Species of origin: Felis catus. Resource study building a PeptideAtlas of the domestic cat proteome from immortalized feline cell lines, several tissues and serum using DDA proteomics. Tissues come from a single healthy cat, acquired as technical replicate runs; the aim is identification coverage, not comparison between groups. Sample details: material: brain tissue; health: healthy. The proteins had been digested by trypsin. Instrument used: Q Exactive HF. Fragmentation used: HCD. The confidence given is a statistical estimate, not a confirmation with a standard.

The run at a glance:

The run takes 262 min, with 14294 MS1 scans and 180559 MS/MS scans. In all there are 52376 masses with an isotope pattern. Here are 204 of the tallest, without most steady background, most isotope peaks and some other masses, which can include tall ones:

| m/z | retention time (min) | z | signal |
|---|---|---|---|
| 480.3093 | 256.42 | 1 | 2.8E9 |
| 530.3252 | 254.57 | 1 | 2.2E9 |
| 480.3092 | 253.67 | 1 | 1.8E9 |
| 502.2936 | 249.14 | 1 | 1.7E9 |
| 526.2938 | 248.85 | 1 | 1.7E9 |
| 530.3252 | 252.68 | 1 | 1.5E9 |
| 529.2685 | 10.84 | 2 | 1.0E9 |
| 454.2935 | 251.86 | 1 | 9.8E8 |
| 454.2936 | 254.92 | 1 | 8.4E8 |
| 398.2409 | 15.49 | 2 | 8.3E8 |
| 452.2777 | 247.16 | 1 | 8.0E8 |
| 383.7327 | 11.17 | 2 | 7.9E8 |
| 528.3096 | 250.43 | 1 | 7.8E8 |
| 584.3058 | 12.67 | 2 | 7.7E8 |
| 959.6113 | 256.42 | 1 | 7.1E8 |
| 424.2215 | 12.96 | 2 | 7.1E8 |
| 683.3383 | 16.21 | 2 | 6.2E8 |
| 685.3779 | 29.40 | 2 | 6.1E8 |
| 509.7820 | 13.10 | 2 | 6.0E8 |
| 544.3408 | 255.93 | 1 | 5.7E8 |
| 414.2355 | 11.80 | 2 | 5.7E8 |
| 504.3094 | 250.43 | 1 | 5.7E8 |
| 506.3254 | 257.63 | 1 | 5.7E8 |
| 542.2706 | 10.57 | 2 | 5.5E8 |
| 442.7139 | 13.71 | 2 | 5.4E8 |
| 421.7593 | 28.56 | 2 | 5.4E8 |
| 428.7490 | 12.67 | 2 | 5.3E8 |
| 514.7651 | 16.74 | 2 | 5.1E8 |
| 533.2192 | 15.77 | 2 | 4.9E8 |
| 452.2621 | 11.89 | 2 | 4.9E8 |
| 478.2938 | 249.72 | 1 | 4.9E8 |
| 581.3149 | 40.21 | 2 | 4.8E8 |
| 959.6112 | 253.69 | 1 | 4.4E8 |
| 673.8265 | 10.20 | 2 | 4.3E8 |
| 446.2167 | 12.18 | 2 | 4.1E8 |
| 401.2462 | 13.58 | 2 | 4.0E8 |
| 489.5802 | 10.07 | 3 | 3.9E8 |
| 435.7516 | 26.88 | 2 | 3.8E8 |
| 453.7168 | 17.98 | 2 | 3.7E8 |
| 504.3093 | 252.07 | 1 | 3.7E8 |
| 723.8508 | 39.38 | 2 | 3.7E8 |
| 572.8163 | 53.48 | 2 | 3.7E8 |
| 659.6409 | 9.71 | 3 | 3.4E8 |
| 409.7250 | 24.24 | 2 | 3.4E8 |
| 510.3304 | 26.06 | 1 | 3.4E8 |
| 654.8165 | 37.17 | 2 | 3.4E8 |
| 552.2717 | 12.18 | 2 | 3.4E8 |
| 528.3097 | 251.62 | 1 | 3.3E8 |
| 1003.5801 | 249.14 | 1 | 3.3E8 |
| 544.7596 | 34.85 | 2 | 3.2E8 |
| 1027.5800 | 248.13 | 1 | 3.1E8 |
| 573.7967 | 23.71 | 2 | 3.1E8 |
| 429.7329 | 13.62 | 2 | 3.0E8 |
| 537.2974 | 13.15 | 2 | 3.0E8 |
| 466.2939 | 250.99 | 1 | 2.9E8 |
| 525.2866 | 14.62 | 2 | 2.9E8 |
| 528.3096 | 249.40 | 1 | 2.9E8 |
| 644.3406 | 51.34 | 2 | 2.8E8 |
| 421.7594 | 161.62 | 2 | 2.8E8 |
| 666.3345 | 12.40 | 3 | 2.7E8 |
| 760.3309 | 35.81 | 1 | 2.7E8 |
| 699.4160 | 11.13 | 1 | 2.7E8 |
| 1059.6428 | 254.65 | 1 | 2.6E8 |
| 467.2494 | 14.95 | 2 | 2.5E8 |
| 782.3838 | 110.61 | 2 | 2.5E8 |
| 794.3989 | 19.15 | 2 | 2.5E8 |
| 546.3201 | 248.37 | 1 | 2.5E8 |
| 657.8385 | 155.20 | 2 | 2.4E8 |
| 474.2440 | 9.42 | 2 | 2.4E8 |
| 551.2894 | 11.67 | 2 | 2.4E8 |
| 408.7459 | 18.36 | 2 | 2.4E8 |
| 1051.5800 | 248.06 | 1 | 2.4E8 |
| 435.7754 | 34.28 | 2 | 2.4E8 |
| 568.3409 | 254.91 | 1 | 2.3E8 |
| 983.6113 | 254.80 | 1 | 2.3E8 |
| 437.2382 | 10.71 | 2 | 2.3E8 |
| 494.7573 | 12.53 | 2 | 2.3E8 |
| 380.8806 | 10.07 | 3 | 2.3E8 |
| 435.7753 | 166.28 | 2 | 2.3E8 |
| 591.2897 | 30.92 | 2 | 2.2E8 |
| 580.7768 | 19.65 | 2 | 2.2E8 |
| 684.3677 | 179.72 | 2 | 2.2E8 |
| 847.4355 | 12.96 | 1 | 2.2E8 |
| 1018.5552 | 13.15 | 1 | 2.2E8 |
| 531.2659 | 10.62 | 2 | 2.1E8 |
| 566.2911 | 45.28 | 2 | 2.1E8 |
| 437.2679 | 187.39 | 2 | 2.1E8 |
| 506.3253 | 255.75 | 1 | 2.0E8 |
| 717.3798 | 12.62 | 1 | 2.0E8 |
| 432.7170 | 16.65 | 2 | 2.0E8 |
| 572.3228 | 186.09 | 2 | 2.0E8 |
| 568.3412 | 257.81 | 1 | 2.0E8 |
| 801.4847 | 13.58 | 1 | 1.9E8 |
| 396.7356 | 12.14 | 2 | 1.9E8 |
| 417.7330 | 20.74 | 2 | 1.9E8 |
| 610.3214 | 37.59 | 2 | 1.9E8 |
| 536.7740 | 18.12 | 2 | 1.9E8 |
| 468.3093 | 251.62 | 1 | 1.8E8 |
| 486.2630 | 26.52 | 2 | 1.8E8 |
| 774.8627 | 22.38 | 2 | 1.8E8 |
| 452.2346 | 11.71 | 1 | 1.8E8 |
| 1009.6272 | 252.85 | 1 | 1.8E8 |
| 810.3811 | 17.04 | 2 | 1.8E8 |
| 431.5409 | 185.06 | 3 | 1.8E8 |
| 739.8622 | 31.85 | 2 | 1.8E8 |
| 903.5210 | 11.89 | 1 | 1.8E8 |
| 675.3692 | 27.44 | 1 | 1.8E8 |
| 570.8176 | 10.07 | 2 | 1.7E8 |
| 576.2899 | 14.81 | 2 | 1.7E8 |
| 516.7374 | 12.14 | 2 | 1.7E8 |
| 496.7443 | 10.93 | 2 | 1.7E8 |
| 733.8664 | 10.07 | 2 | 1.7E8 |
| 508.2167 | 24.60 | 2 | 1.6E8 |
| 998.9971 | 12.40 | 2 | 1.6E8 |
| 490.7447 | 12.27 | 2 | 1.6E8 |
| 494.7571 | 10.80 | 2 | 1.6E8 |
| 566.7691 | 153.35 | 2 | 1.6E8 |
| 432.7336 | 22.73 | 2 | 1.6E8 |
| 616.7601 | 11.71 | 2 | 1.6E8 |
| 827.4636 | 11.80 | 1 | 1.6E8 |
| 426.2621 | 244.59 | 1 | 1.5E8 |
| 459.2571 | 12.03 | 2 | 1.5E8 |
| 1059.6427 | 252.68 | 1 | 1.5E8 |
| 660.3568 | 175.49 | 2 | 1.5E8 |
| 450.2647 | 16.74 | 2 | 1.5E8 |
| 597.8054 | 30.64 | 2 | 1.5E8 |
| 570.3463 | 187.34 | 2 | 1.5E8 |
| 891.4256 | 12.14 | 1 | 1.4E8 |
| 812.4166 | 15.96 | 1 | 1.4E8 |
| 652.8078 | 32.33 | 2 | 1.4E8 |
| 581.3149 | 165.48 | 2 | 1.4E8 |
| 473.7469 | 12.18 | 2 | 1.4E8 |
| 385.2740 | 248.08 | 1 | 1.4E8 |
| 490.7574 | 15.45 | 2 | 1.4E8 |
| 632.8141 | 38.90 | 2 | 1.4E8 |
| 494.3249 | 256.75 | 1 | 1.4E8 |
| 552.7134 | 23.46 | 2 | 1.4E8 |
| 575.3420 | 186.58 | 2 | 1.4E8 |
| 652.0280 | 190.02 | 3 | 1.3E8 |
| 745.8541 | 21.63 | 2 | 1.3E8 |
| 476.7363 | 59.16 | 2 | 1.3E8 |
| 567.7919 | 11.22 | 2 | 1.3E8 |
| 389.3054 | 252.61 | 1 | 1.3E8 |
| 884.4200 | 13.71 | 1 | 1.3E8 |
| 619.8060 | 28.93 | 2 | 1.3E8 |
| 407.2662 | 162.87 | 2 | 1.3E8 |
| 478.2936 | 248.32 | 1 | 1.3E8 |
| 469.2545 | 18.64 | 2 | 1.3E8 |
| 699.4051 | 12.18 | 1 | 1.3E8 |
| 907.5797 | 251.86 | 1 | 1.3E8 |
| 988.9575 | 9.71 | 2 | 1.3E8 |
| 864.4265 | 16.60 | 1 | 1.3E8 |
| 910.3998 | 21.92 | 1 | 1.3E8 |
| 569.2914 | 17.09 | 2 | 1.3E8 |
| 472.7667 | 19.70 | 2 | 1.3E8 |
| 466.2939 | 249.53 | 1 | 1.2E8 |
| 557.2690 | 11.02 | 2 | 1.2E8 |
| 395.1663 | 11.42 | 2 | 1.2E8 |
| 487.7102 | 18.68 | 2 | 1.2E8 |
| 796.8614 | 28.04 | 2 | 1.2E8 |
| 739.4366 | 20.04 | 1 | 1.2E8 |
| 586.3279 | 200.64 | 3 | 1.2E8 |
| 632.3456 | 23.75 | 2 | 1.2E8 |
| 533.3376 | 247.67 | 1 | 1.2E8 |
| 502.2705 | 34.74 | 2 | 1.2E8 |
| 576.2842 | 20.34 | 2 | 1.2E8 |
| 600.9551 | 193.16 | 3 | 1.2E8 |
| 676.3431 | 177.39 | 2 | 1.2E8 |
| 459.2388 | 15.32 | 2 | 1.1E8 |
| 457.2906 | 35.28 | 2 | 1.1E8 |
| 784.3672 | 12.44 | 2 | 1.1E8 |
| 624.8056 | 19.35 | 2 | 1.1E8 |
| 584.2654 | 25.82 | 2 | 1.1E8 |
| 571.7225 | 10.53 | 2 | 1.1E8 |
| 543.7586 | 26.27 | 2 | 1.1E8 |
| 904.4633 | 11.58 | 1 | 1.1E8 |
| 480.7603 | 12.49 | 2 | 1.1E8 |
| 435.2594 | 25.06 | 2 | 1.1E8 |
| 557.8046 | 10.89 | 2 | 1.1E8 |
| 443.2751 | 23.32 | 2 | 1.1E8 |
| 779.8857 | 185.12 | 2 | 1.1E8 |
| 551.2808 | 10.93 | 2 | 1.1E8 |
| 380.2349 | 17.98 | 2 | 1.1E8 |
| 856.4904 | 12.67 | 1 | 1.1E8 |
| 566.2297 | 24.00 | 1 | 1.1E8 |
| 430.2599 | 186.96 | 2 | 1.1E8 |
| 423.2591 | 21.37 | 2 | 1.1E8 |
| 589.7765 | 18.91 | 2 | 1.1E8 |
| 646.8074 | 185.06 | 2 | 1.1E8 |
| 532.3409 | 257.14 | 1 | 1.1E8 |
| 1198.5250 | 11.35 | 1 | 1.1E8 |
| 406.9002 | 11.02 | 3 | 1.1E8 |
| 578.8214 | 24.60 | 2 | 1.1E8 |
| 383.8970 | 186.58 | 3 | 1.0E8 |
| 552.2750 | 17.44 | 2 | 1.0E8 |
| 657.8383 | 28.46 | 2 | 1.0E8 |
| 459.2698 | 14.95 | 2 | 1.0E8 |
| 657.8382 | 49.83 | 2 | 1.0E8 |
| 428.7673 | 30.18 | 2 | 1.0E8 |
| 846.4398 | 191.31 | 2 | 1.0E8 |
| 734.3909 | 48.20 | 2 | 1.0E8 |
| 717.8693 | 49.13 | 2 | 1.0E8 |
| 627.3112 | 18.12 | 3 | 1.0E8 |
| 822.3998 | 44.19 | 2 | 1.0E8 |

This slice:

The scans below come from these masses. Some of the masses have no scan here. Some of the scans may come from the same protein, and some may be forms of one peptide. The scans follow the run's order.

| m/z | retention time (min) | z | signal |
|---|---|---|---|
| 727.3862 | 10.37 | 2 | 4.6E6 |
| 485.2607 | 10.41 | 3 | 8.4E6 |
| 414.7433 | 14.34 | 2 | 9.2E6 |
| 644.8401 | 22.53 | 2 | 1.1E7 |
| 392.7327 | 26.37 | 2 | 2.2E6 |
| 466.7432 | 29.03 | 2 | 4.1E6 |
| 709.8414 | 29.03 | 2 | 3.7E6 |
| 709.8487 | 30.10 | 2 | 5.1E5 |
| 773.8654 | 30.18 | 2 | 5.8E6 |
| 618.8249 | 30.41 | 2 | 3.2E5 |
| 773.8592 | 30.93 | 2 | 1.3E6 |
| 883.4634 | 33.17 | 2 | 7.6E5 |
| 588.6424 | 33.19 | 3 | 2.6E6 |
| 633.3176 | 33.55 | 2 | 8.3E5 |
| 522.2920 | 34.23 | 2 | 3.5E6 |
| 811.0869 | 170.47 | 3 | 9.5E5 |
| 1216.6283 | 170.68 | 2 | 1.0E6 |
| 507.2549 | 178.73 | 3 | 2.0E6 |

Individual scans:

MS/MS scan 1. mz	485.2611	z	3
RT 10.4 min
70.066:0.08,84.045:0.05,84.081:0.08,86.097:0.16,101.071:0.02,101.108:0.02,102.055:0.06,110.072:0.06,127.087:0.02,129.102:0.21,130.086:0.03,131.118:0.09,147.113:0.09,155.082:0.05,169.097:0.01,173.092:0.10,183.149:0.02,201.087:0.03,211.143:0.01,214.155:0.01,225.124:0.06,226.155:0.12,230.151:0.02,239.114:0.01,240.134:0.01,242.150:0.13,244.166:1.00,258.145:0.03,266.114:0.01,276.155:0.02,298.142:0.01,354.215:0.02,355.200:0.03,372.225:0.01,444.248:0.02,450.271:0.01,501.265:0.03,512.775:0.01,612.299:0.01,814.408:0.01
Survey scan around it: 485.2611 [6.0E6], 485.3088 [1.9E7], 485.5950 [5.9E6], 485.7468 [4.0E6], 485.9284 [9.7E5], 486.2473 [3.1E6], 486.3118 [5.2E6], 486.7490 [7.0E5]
Peaks accounted for: 147.113 (y1 +K); 276.155 (y2 +E); 444.248 (y4 +PA); 501.265 (y5 +G); 814.408 (y8 +GQQ); 512.775 (y10^2+ +PL); 201.087 (b2 +AE); 129.102 (y1-18); 130.086 (y1-17); 258.145 (y2-18); 612.299 (y6-17); 173.092 (a2); 298.142 (int. PAE); 70.066 (immonium P); 84.045 (immonium E-18); 84.081 (immonium K-17); 86.097 (immonium L/I); 101.071 (immonium Q); 101.108 (immonium K); 102.055 (immonium E)
Best hit: AETKPLGQQGPAEK
How sure: almost certain

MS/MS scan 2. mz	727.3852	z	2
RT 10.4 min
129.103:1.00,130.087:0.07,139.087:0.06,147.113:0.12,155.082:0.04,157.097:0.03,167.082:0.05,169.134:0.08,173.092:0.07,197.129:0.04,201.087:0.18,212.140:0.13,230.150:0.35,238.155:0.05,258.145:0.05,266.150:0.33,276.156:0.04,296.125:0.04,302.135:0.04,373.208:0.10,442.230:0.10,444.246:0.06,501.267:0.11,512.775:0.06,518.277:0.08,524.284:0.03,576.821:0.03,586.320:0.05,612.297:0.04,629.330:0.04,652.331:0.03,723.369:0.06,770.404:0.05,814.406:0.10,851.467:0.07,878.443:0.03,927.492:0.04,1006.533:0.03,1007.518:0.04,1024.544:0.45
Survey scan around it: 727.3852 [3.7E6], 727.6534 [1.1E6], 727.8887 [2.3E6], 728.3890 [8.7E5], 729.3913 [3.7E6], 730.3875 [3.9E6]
Same neutral mass as scan 1, at another charge and at about the same time. Shared peaks include that scan's b2, y1, y2, y4, y5, y8 and y10^2+.
Peaks accounted for: 147.113 (y1 +K); 276.156 (y2 +E); 444.246 (y4 +PA); 501.267 (y5 +G); 629.330 (y6 +Q); 814.406 (y8 +GQ); 927.492 (y9 +L); 1024.544 (y10 +P); 512.775 (y10^2+); 576.821 (y11^2+ +K); 201.087 (b2 +AE); 302.135 (b3 +T); 129.103 (y1-18); 130.087 (y1-17); 258.145 (y2-18); 612.297 (y6-17); 1006.533 (y10-18); 1007.518 (y10-17); 173.092 (a2); 524.284 (int. PLGQQ)
Best hit: AETKPLGQQGPAEK
How sure: almost certain

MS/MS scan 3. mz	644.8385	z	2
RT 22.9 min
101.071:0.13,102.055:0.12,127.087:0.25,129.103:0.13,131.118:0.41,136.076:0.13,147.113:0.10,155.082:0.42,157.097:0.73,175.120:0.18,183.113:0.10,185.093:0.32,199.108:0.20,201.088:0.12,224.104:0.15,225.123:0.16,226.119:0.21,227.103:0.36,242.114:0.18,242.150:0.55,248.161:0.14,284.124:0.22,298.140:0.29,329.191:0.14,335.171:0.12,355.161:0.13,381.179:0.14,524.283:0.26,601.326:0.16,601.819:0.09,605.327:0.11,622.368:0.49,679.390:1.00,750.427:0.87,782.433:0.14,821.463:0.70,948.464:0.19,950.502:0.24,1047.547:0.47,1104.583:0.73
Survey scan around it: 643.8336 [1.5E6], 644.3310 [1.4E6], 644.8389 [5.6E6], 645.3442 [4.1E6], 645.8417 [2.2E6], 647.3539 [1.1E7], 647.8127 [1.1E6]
Peaks accounted for: 175.120 (y1 +R); 329.191 (y3 +GP); 622.368 (y6 +PPV); 679.390 (y7 +G); 750.427 (y8 +A); 821.463 (y9 +A); 950.502 (y10 +E); 1047.547 (y11 +P); 524.283 (y11^2+); 1104.583 (y12 +G); 601.326 (y13^2+ +P); 185.093 (b2 +SP); 242.114 (b3 +G); 224.104 (b3-18); 157.097 (a2); 127.087 (int. PG-28); 155.082 (int. PG); 199.108 (int. PE-28); 201.088 (int. EA); 226.119 (int. AGP); 227.103 (int. PE); 284.124 (int. GPE); 298.140 (int. PEA); 355.161 (int. GPEA); 381.179 (int. PGPE); 102.055 (immonium E)
Best hit: SPGPEAAGPPVGPR
How sure: almost certain

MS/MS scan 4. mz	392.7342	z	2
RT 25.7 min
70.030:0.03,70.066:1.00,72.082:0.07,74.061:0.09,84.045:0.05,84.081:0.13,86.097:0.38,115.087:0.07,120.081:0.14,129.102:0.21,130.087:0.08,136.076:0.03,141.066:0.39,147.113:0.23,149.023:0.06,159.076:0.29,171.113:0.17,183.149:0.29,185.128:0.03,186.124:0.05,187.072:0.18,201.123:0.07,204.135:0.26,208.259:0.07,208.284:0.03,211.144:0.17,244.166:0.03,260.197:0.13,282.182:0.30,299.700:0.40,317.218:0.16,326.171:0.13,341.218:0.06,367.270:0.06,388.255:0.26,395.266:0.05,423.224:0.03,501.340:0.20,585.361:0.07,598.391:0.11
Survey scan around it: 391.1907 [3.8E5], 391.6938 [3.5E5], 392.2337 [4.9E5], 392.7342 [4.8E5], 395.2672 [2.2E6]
Peaks accounted for: 147.113 (y1 +K); 204.135 (y2 +G); 317.218 (y3 +L); 388.255 (y4 +A); 501.340 (y5 +L); 598.391 (y6 +P); 299.700 (y6^2+); 187.072 (b2 +AD); 129.102 (y1-18); 130.087 (y1-17); 186.124 (y2-18); 159.076 (a2); 171.113 (int. LG); 183.149 (int. PL-28); 185.128 (int. LA); 211.144 (int. PL); 282.182 (int. PLA); 326.171 (int. DPL); 395.266 (int. PLAL); 70.066 (immonium P); 84.081 (immonium K-17); 86.097 (immonium L/I)
Best hit: ADPLALGK
How sure: almost certain

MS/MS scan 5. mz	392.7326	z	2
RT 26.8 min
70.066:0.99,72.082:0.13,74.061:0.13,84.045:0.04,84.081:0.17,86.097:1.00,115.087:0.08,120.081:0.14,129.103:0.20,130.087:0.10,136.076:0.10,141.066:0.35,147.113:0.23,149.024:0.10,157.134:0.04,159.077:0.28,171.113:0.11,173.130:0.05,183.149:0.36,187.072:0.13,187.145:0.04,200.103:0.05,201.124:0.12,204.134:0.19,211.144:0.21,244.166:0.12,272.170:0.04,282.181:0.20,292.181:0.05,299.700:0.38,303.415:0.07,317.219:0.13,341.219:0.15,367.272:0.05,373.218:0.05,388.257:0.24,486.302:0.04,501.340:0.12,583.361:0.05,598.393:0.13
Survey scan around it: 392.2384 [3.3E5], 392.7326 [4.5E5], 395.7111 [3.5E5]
The same precursor as scan 4. Recurring here: scan 4's b2, y1, y2, y3, y4, y5, y6 and y6^2+.
Peaks accounted for: 147.113 (y1 +K); 204.134 (y2 +G); 317.219 (y3 +L); 388.257 (y4 +A); 501.340 (y5 +L); 598.393 (y6 +P); 299.700 (y6^2+); 187.072 (b2 +AD); 129.103 (y1-18); 130.087 (y1-17); 159.077 (a2); 171.113 (int. LG); 183.149 (int. PL-28); 211.144 (int. PL); 282.181 (int. PLA); 70.066 (immonium P); 84.081 (immonium K-17); 86.097 (immonium L/I)
Best hit: ADPLALGK
How sure: almost certain

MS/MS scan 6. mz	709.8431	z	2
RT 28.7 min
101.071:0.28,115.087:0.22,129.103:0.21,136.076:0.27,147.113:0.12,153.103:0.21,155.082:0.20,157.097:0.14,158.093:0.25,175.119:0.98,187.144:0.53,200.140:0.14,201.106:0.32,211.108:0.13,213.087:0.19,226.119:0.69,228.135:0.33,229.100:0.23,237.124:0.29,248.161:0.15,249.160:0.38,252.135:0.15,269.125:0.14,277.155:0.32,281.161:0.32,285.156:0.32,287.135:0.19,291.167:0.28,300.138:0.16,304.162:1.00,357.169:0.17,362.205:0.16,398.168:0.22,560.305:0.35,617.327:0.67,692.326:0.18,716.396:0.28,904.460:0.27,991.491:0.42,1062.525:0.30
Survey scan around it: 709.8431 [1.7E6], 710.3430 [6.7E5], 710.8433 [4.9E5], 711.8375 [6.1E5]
Peaks accounted for: 147.113 (y1 +K); 291.167 (y3 +SG); 362.205 (y4 +A); 560.305 (y6 +PT); 617.327 (y7 +G); 716.396 (y8 +V); 904.460 (y10 +GM); 991.491 (y11 +S); 1062.525 (y12 +A); 226.119 (b3 +AGP); 129.103 (y1-18); 101.071 (a2); 300.138 (int. PMA)
Best hit: AGPMASGMVGPTASGK
How sure: almost certain

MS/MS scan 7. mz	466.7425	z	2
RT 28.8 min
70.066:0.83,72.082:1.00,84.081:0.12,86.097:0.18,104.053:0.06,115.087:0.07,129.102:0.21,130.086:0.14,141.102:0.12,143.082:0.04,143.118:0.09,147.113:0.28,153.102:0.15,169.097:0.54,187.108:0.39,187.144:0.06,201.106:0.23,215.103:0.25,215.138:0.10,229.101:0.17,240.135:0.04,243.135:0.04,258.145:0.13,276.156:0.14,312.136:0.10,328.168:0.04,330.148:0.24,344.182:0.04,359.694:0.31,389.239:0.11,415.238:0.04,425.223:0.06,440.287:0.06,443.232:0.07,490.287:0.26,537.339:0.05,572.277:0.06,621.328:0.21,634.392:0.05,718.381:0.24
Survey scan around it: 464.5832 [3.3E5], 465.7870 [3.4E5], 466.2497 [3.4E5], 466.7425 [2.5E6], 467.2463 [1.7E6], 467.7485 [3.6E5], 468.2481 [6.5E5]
Peaks accounted for: 147.113 (y1 +K); 276.156 (y2 +E); 389.239 (y3 +L); 490.287 (y4 +T); 621.328 (y5 +M); 718.381 (y6 +P); 359.694 (y6^2+); 215.103 (b2 +VD); 129.102 (y1-18); 130.086 (y1-17); 258.145 (y2-18); 187.108 (a2); 187.144 (int. TL-28); 201.106 (int. PM-28); 215.138 (int. TL); 229.101 (int. PM); 243.135 (int. LE); 312.136 (int. PMT-18); 330.148 (int. PMT); 344.182 (int. TLE); 443.232 (int. PMTL); 572.277 (int. PMTLE); 70.066 (immonium P); 72.082 (immonium V); 84.081 (immonium K-17); 86.097 (immonium L/I); 104.053 (immonium M)
Best hit: VDPMTLEK
How sure: almost certain

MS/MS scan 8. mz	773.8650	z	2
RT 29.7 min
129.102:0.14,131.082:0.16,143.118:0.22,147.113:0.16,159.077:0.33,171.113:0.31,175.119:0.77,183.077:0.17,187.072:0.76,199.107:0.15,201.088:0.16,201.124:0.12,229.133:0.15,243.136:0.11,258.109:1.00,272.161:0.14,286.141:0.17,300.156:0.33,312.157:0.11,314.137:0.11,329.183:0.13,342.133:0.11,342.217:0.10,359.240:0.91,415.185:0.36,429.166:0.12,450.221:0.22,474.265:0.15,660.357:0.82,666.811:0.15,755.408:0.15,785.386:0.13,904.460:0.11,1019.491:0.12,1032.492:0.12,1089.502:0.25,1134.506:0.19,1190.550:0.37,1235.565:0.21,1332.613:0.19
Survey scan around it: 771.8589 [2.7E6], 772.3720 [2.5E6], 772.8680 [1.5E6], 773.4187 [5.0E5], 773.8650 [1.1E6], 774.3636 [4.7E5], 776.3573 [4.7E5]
Peaks accounted for: 147.113 (y1 +K); 450.221 (y4 +SSE); 660.357 (y6 +PL); 1032.492 (y10); 1089.502 (y11 +G); 1190.550 (y12 +T); 187.072 (b2 +GE); 258.109 (b3 +A); 129.102 (y1-18); 159.077 (a2); 272.161 (int. AVT); 300.156 (int. EAV); 329.183 (int. AVTG)
Best hit: GEAVTGGEADPLSSEK
How sure: almost certain

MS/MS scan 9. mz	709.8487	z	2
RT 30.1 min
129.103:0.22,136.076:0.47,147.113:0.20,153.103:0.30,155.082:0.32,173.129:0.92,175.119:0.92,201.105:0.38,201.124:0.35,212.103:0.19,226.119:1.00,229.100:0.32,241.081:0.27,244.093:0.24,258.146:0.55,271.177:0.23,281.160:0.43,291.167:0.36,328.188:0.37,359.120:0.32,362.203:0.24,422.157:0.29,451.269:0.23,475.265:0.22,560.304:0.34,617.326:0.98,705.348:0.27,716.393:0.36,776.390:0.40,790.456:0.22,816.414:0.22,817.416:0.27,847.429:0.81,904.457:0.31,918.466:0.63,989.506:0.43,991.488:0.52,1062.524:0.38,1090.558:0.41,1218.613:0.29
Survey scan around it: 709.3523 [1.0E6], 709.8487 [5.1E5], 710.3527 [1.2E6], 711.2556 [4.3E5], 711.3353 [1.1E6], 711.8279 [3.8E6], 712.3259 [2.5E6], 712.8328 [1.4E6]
The same precursor as scan 6. The peaks in common include scan 6's y3, y4, y6, y7, y8, y10, y11 and y12.
Peaks accounted for: 147.113 (y1 +K); 291.167 (y3 +SG); 362.203 (y4 +A); 560.304 (y6 +PT); 617.326 (y7 +G); 716.393 (y8 +V); 847.429 (y9 +M); 904.457 (y10 +G); 991.488 (y11 +S); 1062.524 (y12 +A); 226.119 (b3 +AGP); 129.103 (y1-18)
Best hit: AGPMASGMVGPTASGK
How sure: almost certain

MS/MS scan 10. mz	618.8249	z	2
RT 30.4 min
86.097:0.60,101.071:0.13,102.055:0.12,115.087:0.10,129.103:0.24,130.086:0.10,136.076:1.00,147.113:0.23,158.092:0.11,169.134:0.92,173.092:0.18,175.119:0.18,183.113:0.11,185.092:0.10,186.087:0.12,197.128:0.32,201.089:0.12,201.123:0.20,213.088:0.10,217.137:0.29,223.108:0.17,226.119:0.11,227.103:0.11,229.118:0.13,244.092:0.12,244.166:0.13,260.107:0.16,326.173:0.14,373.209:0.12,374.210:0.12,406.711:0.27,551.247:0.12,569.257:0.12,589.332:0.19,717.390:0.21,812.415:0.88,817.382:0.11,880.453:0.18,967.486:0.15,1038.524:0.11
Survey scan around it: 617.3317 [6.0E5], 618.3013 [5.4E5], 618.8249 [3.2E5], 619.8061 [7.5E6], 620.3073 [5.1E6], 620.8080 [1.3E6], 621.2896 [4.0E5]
Peaks accounted for: 147.113 (y1 +K); 244.166 (y2 +P); 812.415 (y8); 406.711 (y8^2+); 229.118 (b2 +ID); 326.173 (b3 +P); 129.103 (y1-18); 130.086 (y1-17); 201.123 (a2); 569.257 (int. PSGPET); 86.097 (immonium L/I); 102.055 (immonium E)
Best hit: IDPVPSGPETPK
How sure: highly likely
Apparently also in the isolation window: EAASYQEALTR (2+), giving 175.119 (y1); 201.089 (b2); 589.332 (y5); 717.390 (y6); 880.453 (y7); 967.486 (y8); 1038.524 (y9)

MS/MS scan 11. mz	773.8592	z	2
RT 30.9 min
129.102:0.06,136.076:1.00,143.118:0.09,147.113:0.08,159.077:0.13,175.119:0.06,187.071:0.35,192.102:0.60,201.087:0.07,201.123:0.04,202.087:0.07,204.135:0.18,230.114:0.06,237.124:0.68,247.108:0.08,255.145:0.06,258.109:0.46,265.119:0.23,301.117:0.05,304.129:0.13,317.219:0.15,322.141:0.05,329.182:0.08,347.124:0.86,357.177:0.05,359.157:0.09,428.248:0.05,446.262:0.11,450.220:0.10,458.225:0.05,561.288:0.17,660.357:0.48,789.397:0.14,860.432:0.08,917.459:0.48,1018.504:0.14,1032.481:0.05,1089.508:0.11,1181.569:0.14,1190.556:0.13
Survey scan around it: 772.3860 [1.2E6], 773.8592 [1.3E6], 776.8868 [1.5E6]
Same precursor as scan 8. Recurring here: scan 8's b2, b3, y1, y4, y6, y10, y11 and y12.
Peaks accounted for: 147.113 (y1 +K); 450.220 (y4 +SSE); 660.357 (y6 +PL); 1032.481 (y10); 1089.508 (y11 +G); 1190.556 (y12 +T); 187.071 (b2 +GE); 258.109 (b3 +A); 357.177 (b4 +V); 458.225 (b5 +T); 129.102 (y1-18); 159.077 (a2); 230.114 (a3); 329.182 (a4)
Best hit: GEAVTGGEADPLSSEK
How sure: almost certain

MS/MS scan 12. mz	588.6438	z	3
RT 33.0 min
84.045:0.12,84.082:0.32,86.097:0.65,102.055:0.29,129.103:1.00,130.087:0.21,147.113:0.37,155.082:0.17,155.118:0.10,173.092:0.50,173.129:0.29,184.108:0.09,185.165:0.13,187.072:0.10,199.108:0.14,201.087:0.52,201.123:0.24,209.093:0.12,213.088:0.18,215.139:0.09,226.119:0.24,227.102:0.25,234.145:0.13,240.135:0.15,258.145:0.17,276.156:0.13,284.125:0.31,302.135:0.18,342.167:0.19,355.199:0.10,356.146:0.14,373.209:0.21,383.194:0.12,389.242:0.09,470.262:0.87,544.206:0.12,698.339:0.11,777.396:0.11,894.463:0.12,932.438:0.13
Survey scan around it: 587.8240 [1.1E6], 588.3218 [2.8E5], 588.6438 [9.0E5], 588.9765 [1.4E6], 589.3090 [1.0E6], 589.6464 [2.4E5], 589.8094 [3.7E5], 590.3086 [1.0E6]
Peaks accounted for: 147.113 (y1 +K); 276.156 (y2 +E); 373.209 (y3 +P); 470.262 (y4 +P); 201.087 (b2 +AE); 302.135 (b3 +T); 129.103 (y1-18); 130.087 (y1-17); 258.145 (y2-18); 355.199 (y3-18); 284.125 (b3-18); 383.194 (b4-18); 173.092 (a2); 356.146 (int. PEE); 698.339 (int. PEEKVD); 84.045 (immonium E-18); 84.082 (immonium K-17); 102.055 (immonium E)
Best hit: AETVPEEKVDPVPPEK
How sure: highly likely

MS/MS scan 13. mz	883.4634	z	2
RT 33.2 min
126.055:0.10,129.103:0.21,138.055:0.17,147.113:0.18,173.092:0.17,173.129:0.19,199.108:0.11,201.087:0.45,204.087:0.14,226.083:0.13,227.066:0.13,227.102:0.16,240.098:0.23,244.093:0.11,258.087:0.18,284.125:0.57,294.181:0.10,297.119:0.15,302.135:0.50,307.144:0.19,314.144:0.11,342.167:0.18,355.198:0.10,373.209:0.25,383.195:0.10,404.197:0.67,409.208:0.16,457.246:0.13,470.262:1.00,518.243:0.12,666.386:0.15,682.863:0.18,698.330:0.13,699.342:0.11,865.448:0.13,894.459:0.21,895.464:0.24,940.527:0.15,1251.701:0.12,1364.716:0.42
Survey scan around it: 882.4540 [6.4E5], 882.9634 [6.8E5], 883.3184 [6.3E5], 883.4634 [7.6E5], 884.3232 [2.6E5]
Peaks accounted for: 147.113 (y1 +K); 373.209 (y3 +PE); 470.262 (y4 +P); 666.386 (y6 +PV); 201.087 (b2 +AE); 302.135 (b3 +T); 129.103 (y1-18); 355.198 (y3-18); 284.125 (b3-18); 383.195 (b4-18); 173.092 (a2); 294.181 (int. PVP); 409.208 (int. DPVP)
Best hit: AETVPEEKVDPVPPEK with an M+2 precursor
How sure: highly likely

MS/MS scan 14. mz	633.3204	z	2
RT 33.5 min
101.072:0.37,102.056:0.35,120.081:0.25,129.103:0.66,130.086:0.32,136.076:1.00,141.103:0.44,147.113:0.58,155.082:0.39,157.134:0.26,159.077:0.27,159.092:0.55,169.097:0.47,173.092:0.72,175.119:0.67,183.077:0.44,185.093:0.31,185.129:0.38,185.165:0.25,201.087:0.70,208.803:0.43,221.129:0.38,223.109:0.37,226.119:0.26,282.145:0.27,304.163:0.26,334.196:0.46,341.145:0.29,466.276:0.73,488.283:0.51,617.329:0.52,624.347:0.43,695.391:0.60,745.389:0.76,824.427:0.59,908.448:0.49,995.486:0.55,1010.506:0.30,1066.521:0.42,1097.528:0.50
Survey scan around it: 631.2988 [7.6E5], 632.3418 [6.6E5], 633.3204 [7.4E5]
Peaks accounted for: 175.119 (y1 +R); 466.276 (y4 +PPP); 624.347 (y6 +SA); 695.391 (y7 +A); 824.427 (y8 +E); 1010.506 (y9 +W); 1097.528 (y10 +S); 169.097 (b2 +AP); 304.163 (y6-17^2+); 141.103 (a2); 102.056 (immonium E); 159.092 (immonium W)
Best hit: APSWEASAPPPR
How sure: almost certain

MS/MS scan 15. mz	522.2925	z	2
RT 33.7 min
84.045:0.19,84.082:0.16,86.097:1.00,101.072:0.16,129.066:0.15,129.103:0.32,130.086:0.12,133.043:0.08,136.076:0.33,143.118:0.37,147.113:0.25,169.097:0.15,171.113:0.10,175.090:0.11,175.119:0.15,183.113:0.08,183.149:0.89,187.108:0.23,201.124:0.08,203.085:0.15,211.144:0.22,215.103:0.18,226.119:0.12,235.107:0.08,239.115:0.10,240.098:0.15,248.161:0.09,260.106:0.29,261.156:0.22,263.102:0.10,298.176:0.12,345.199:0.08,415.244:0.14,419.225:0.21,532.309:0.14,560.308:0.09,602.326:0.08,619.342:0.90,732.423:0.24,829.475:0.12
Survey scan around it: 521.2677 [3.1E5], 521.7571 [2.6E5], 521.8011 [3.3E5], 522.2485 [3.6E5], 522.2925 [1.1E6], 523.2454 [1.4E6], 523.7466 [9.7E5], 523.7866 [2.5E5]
Peaks accounted for: 147.113 (y1 +K); 248.161 (y2 +T); 419.225 (y4 +GN); 532.309 (y5 +L); 619.342 (y6 +S); 732.423 (y7 +I); 829.475 (y8 +P); 415.244 (y8^2+); 215.103 (b2 +VD); 129.103 (y1-18); 130.086 (y1-17); 187.108 (a2); 143.118 (int. LG-28); 171.113 (int. LG); 183.113 (int. IS-18); 183.149 (int. PI-28); 201.124 (int. IS); 211.144 (int. PI); 298.176 (int. PIS); 84.082 (immonium K-17); 86.097 (immonium L/I)
Best hit: VDPISLGNTK
How sure: almost certain

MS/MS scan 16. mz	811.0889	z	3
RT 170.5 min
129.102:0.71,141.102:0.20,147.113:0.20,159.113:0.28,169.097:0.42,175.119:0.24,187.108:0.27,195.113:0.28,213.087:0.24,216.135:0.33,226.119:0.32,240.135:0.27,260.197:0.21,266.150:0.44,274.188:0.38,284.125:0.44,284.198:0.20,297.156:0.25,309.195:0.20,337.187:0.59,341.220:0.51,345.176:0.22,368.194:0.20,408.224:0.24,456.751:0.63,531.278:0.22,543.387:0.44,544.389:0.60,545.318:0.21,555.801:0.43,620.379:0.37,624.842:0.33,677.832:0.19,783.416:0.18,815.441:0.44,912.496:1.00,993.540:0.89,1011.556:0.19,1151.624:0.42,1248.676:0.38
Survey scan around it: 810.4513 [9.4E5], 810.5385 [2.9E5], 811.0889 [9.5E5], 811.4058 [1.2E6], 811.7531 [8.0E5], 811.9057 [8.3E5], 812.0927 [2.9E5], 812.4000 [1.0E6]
Peaks accounted for: 175.119 (y1 +R); 274.188 (y2 +V); 815.441 (y7); 408.224 (y7^2+); 912.496 (y8 +P); 456.751 (y8^2+); 1151.624 (y11 +PAA); 1248.676 (y12 +P); 624.842 (y12^2+); 187.108 (b2 +SV); 169.097 (b2-18); 240.135 (b3-18); 159.113 (a2); 266.150 (int. APP); 297.156 (int. PQA); 337.187 (int. AAPP); 368.194 (int. PQAA)
Best hit: SVATGPMTPQAAAPPAAPPAFPEVR
How sure: highly likely

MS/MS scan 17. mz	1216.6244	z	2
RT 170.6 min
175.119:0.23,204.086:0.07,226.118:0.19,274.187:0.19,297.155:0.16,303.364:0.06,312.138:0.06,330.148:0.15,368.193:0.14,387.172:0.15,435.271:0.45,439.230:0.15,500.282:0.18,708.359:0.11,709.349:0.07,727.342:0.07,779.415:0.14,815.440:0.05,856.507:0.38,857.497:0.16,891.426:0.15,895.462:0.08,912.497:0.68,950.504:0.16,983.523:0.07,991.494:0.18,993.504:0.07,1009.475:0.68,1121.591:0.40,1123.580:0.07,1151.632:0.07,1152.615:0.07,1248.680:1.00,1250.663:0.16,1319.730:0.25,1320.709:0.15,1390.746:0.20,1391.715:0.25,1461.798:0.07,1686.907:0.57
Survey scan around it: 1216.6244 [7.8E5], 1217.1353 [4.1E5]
Peaks accounted for: 175.119 (y1 +R); 274.187 (y2 +V); 500.282 (y4 +PE); 815.440 (y7 +PAF); 912.497 (y8 +P); 983.523 (y9 +A); 1151.632 (y11 +PA); 1248.680 (y12 +P); 1319.730 (y13 +A); 1390.746 (y14 +A); 1461.798 (y15 +A); 1686.907 (y17 +PQ); 895.462 (y8-17); 727.342 (b8-18); 226.118 (int. PQ); 297.155 (int. PQA); 312.138 (int. PMT-18); 330.148 (int. PMT); 368.193 (int. PQAA); 387.172 (int. TGPM); 439.230 (int. PQAAA)
Best hit: SVATGPMTPQAAAPPAAPPAFPEVR with an M+1 precursor
How sure: almost certain

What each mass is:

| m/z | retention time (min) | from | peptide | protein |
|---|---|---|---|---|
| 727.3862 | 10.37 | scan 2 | AETKPLGQQGPAEK | GPRIN1 |
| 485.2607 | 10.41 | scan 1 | AETKPLGQQGPAEK | GPRIN1 |
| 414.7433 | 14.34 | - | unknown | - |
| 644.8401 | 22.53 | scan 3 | SPGPEAAGPPVGPR | GPRIN1 |
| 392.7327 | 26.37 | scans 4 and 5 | ADPLALGK | GPRIN1 |
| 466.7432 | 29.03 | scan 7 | VDPMTLEK | GPRIN1 |
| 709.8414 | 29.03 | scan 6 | AGPMASGMVGPTASGK | GPRIN1 |
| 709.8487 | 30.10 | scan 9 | AGPMASGMVGPTASGK | GPRIN1 |
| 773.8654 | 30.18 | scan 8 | GEAVTGGEADPLSSEK | GPRIN1 |
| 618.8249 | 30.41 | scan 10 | IDPVPSGPETPK | GPRIN1 |
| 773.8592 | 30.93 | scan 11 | GEAVTGGEADPLSSEK | GPRIN1 |
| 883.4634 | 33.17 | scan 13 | AETVPEEKVDPVPPEK with an M+2 precursor | GPRIN1 |
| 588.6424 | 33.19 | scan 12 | AETVPEEKVDPVPPEK | GPRIN1 |
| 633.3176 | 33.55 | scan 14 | APSWEASAPPPR | GPRIN1 |
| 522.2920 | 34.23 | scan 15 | VDPISLGNTK | GPRIN1 |
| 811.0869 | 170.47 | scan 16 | SVATGPMTPQAAAPPAAPPAFPEVR | GPRIN1 |
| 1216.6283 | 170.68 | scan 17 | SVATGPMTPQAAAPPAAPPAFPEVR with an M+1 precursor | GPRIN1 |
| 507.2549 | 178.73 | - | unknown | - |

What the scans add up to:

- Scans 1, 2, 3, 4, 5, 6, 7, 8, 9, 10, 11, 12, 13, 14, 15, 16 and 17: 11 peptides of G protein-regulated inducer of neurite outgrowth C-terminal domain-containing protein (GPRIN1, A0ABI7ZHQ7). These scans cover residues 425-434, 449-460, 473-512, 537-544, 553-568, 593-606, 724-737, 745-756 and 821-845 of its 963 residues.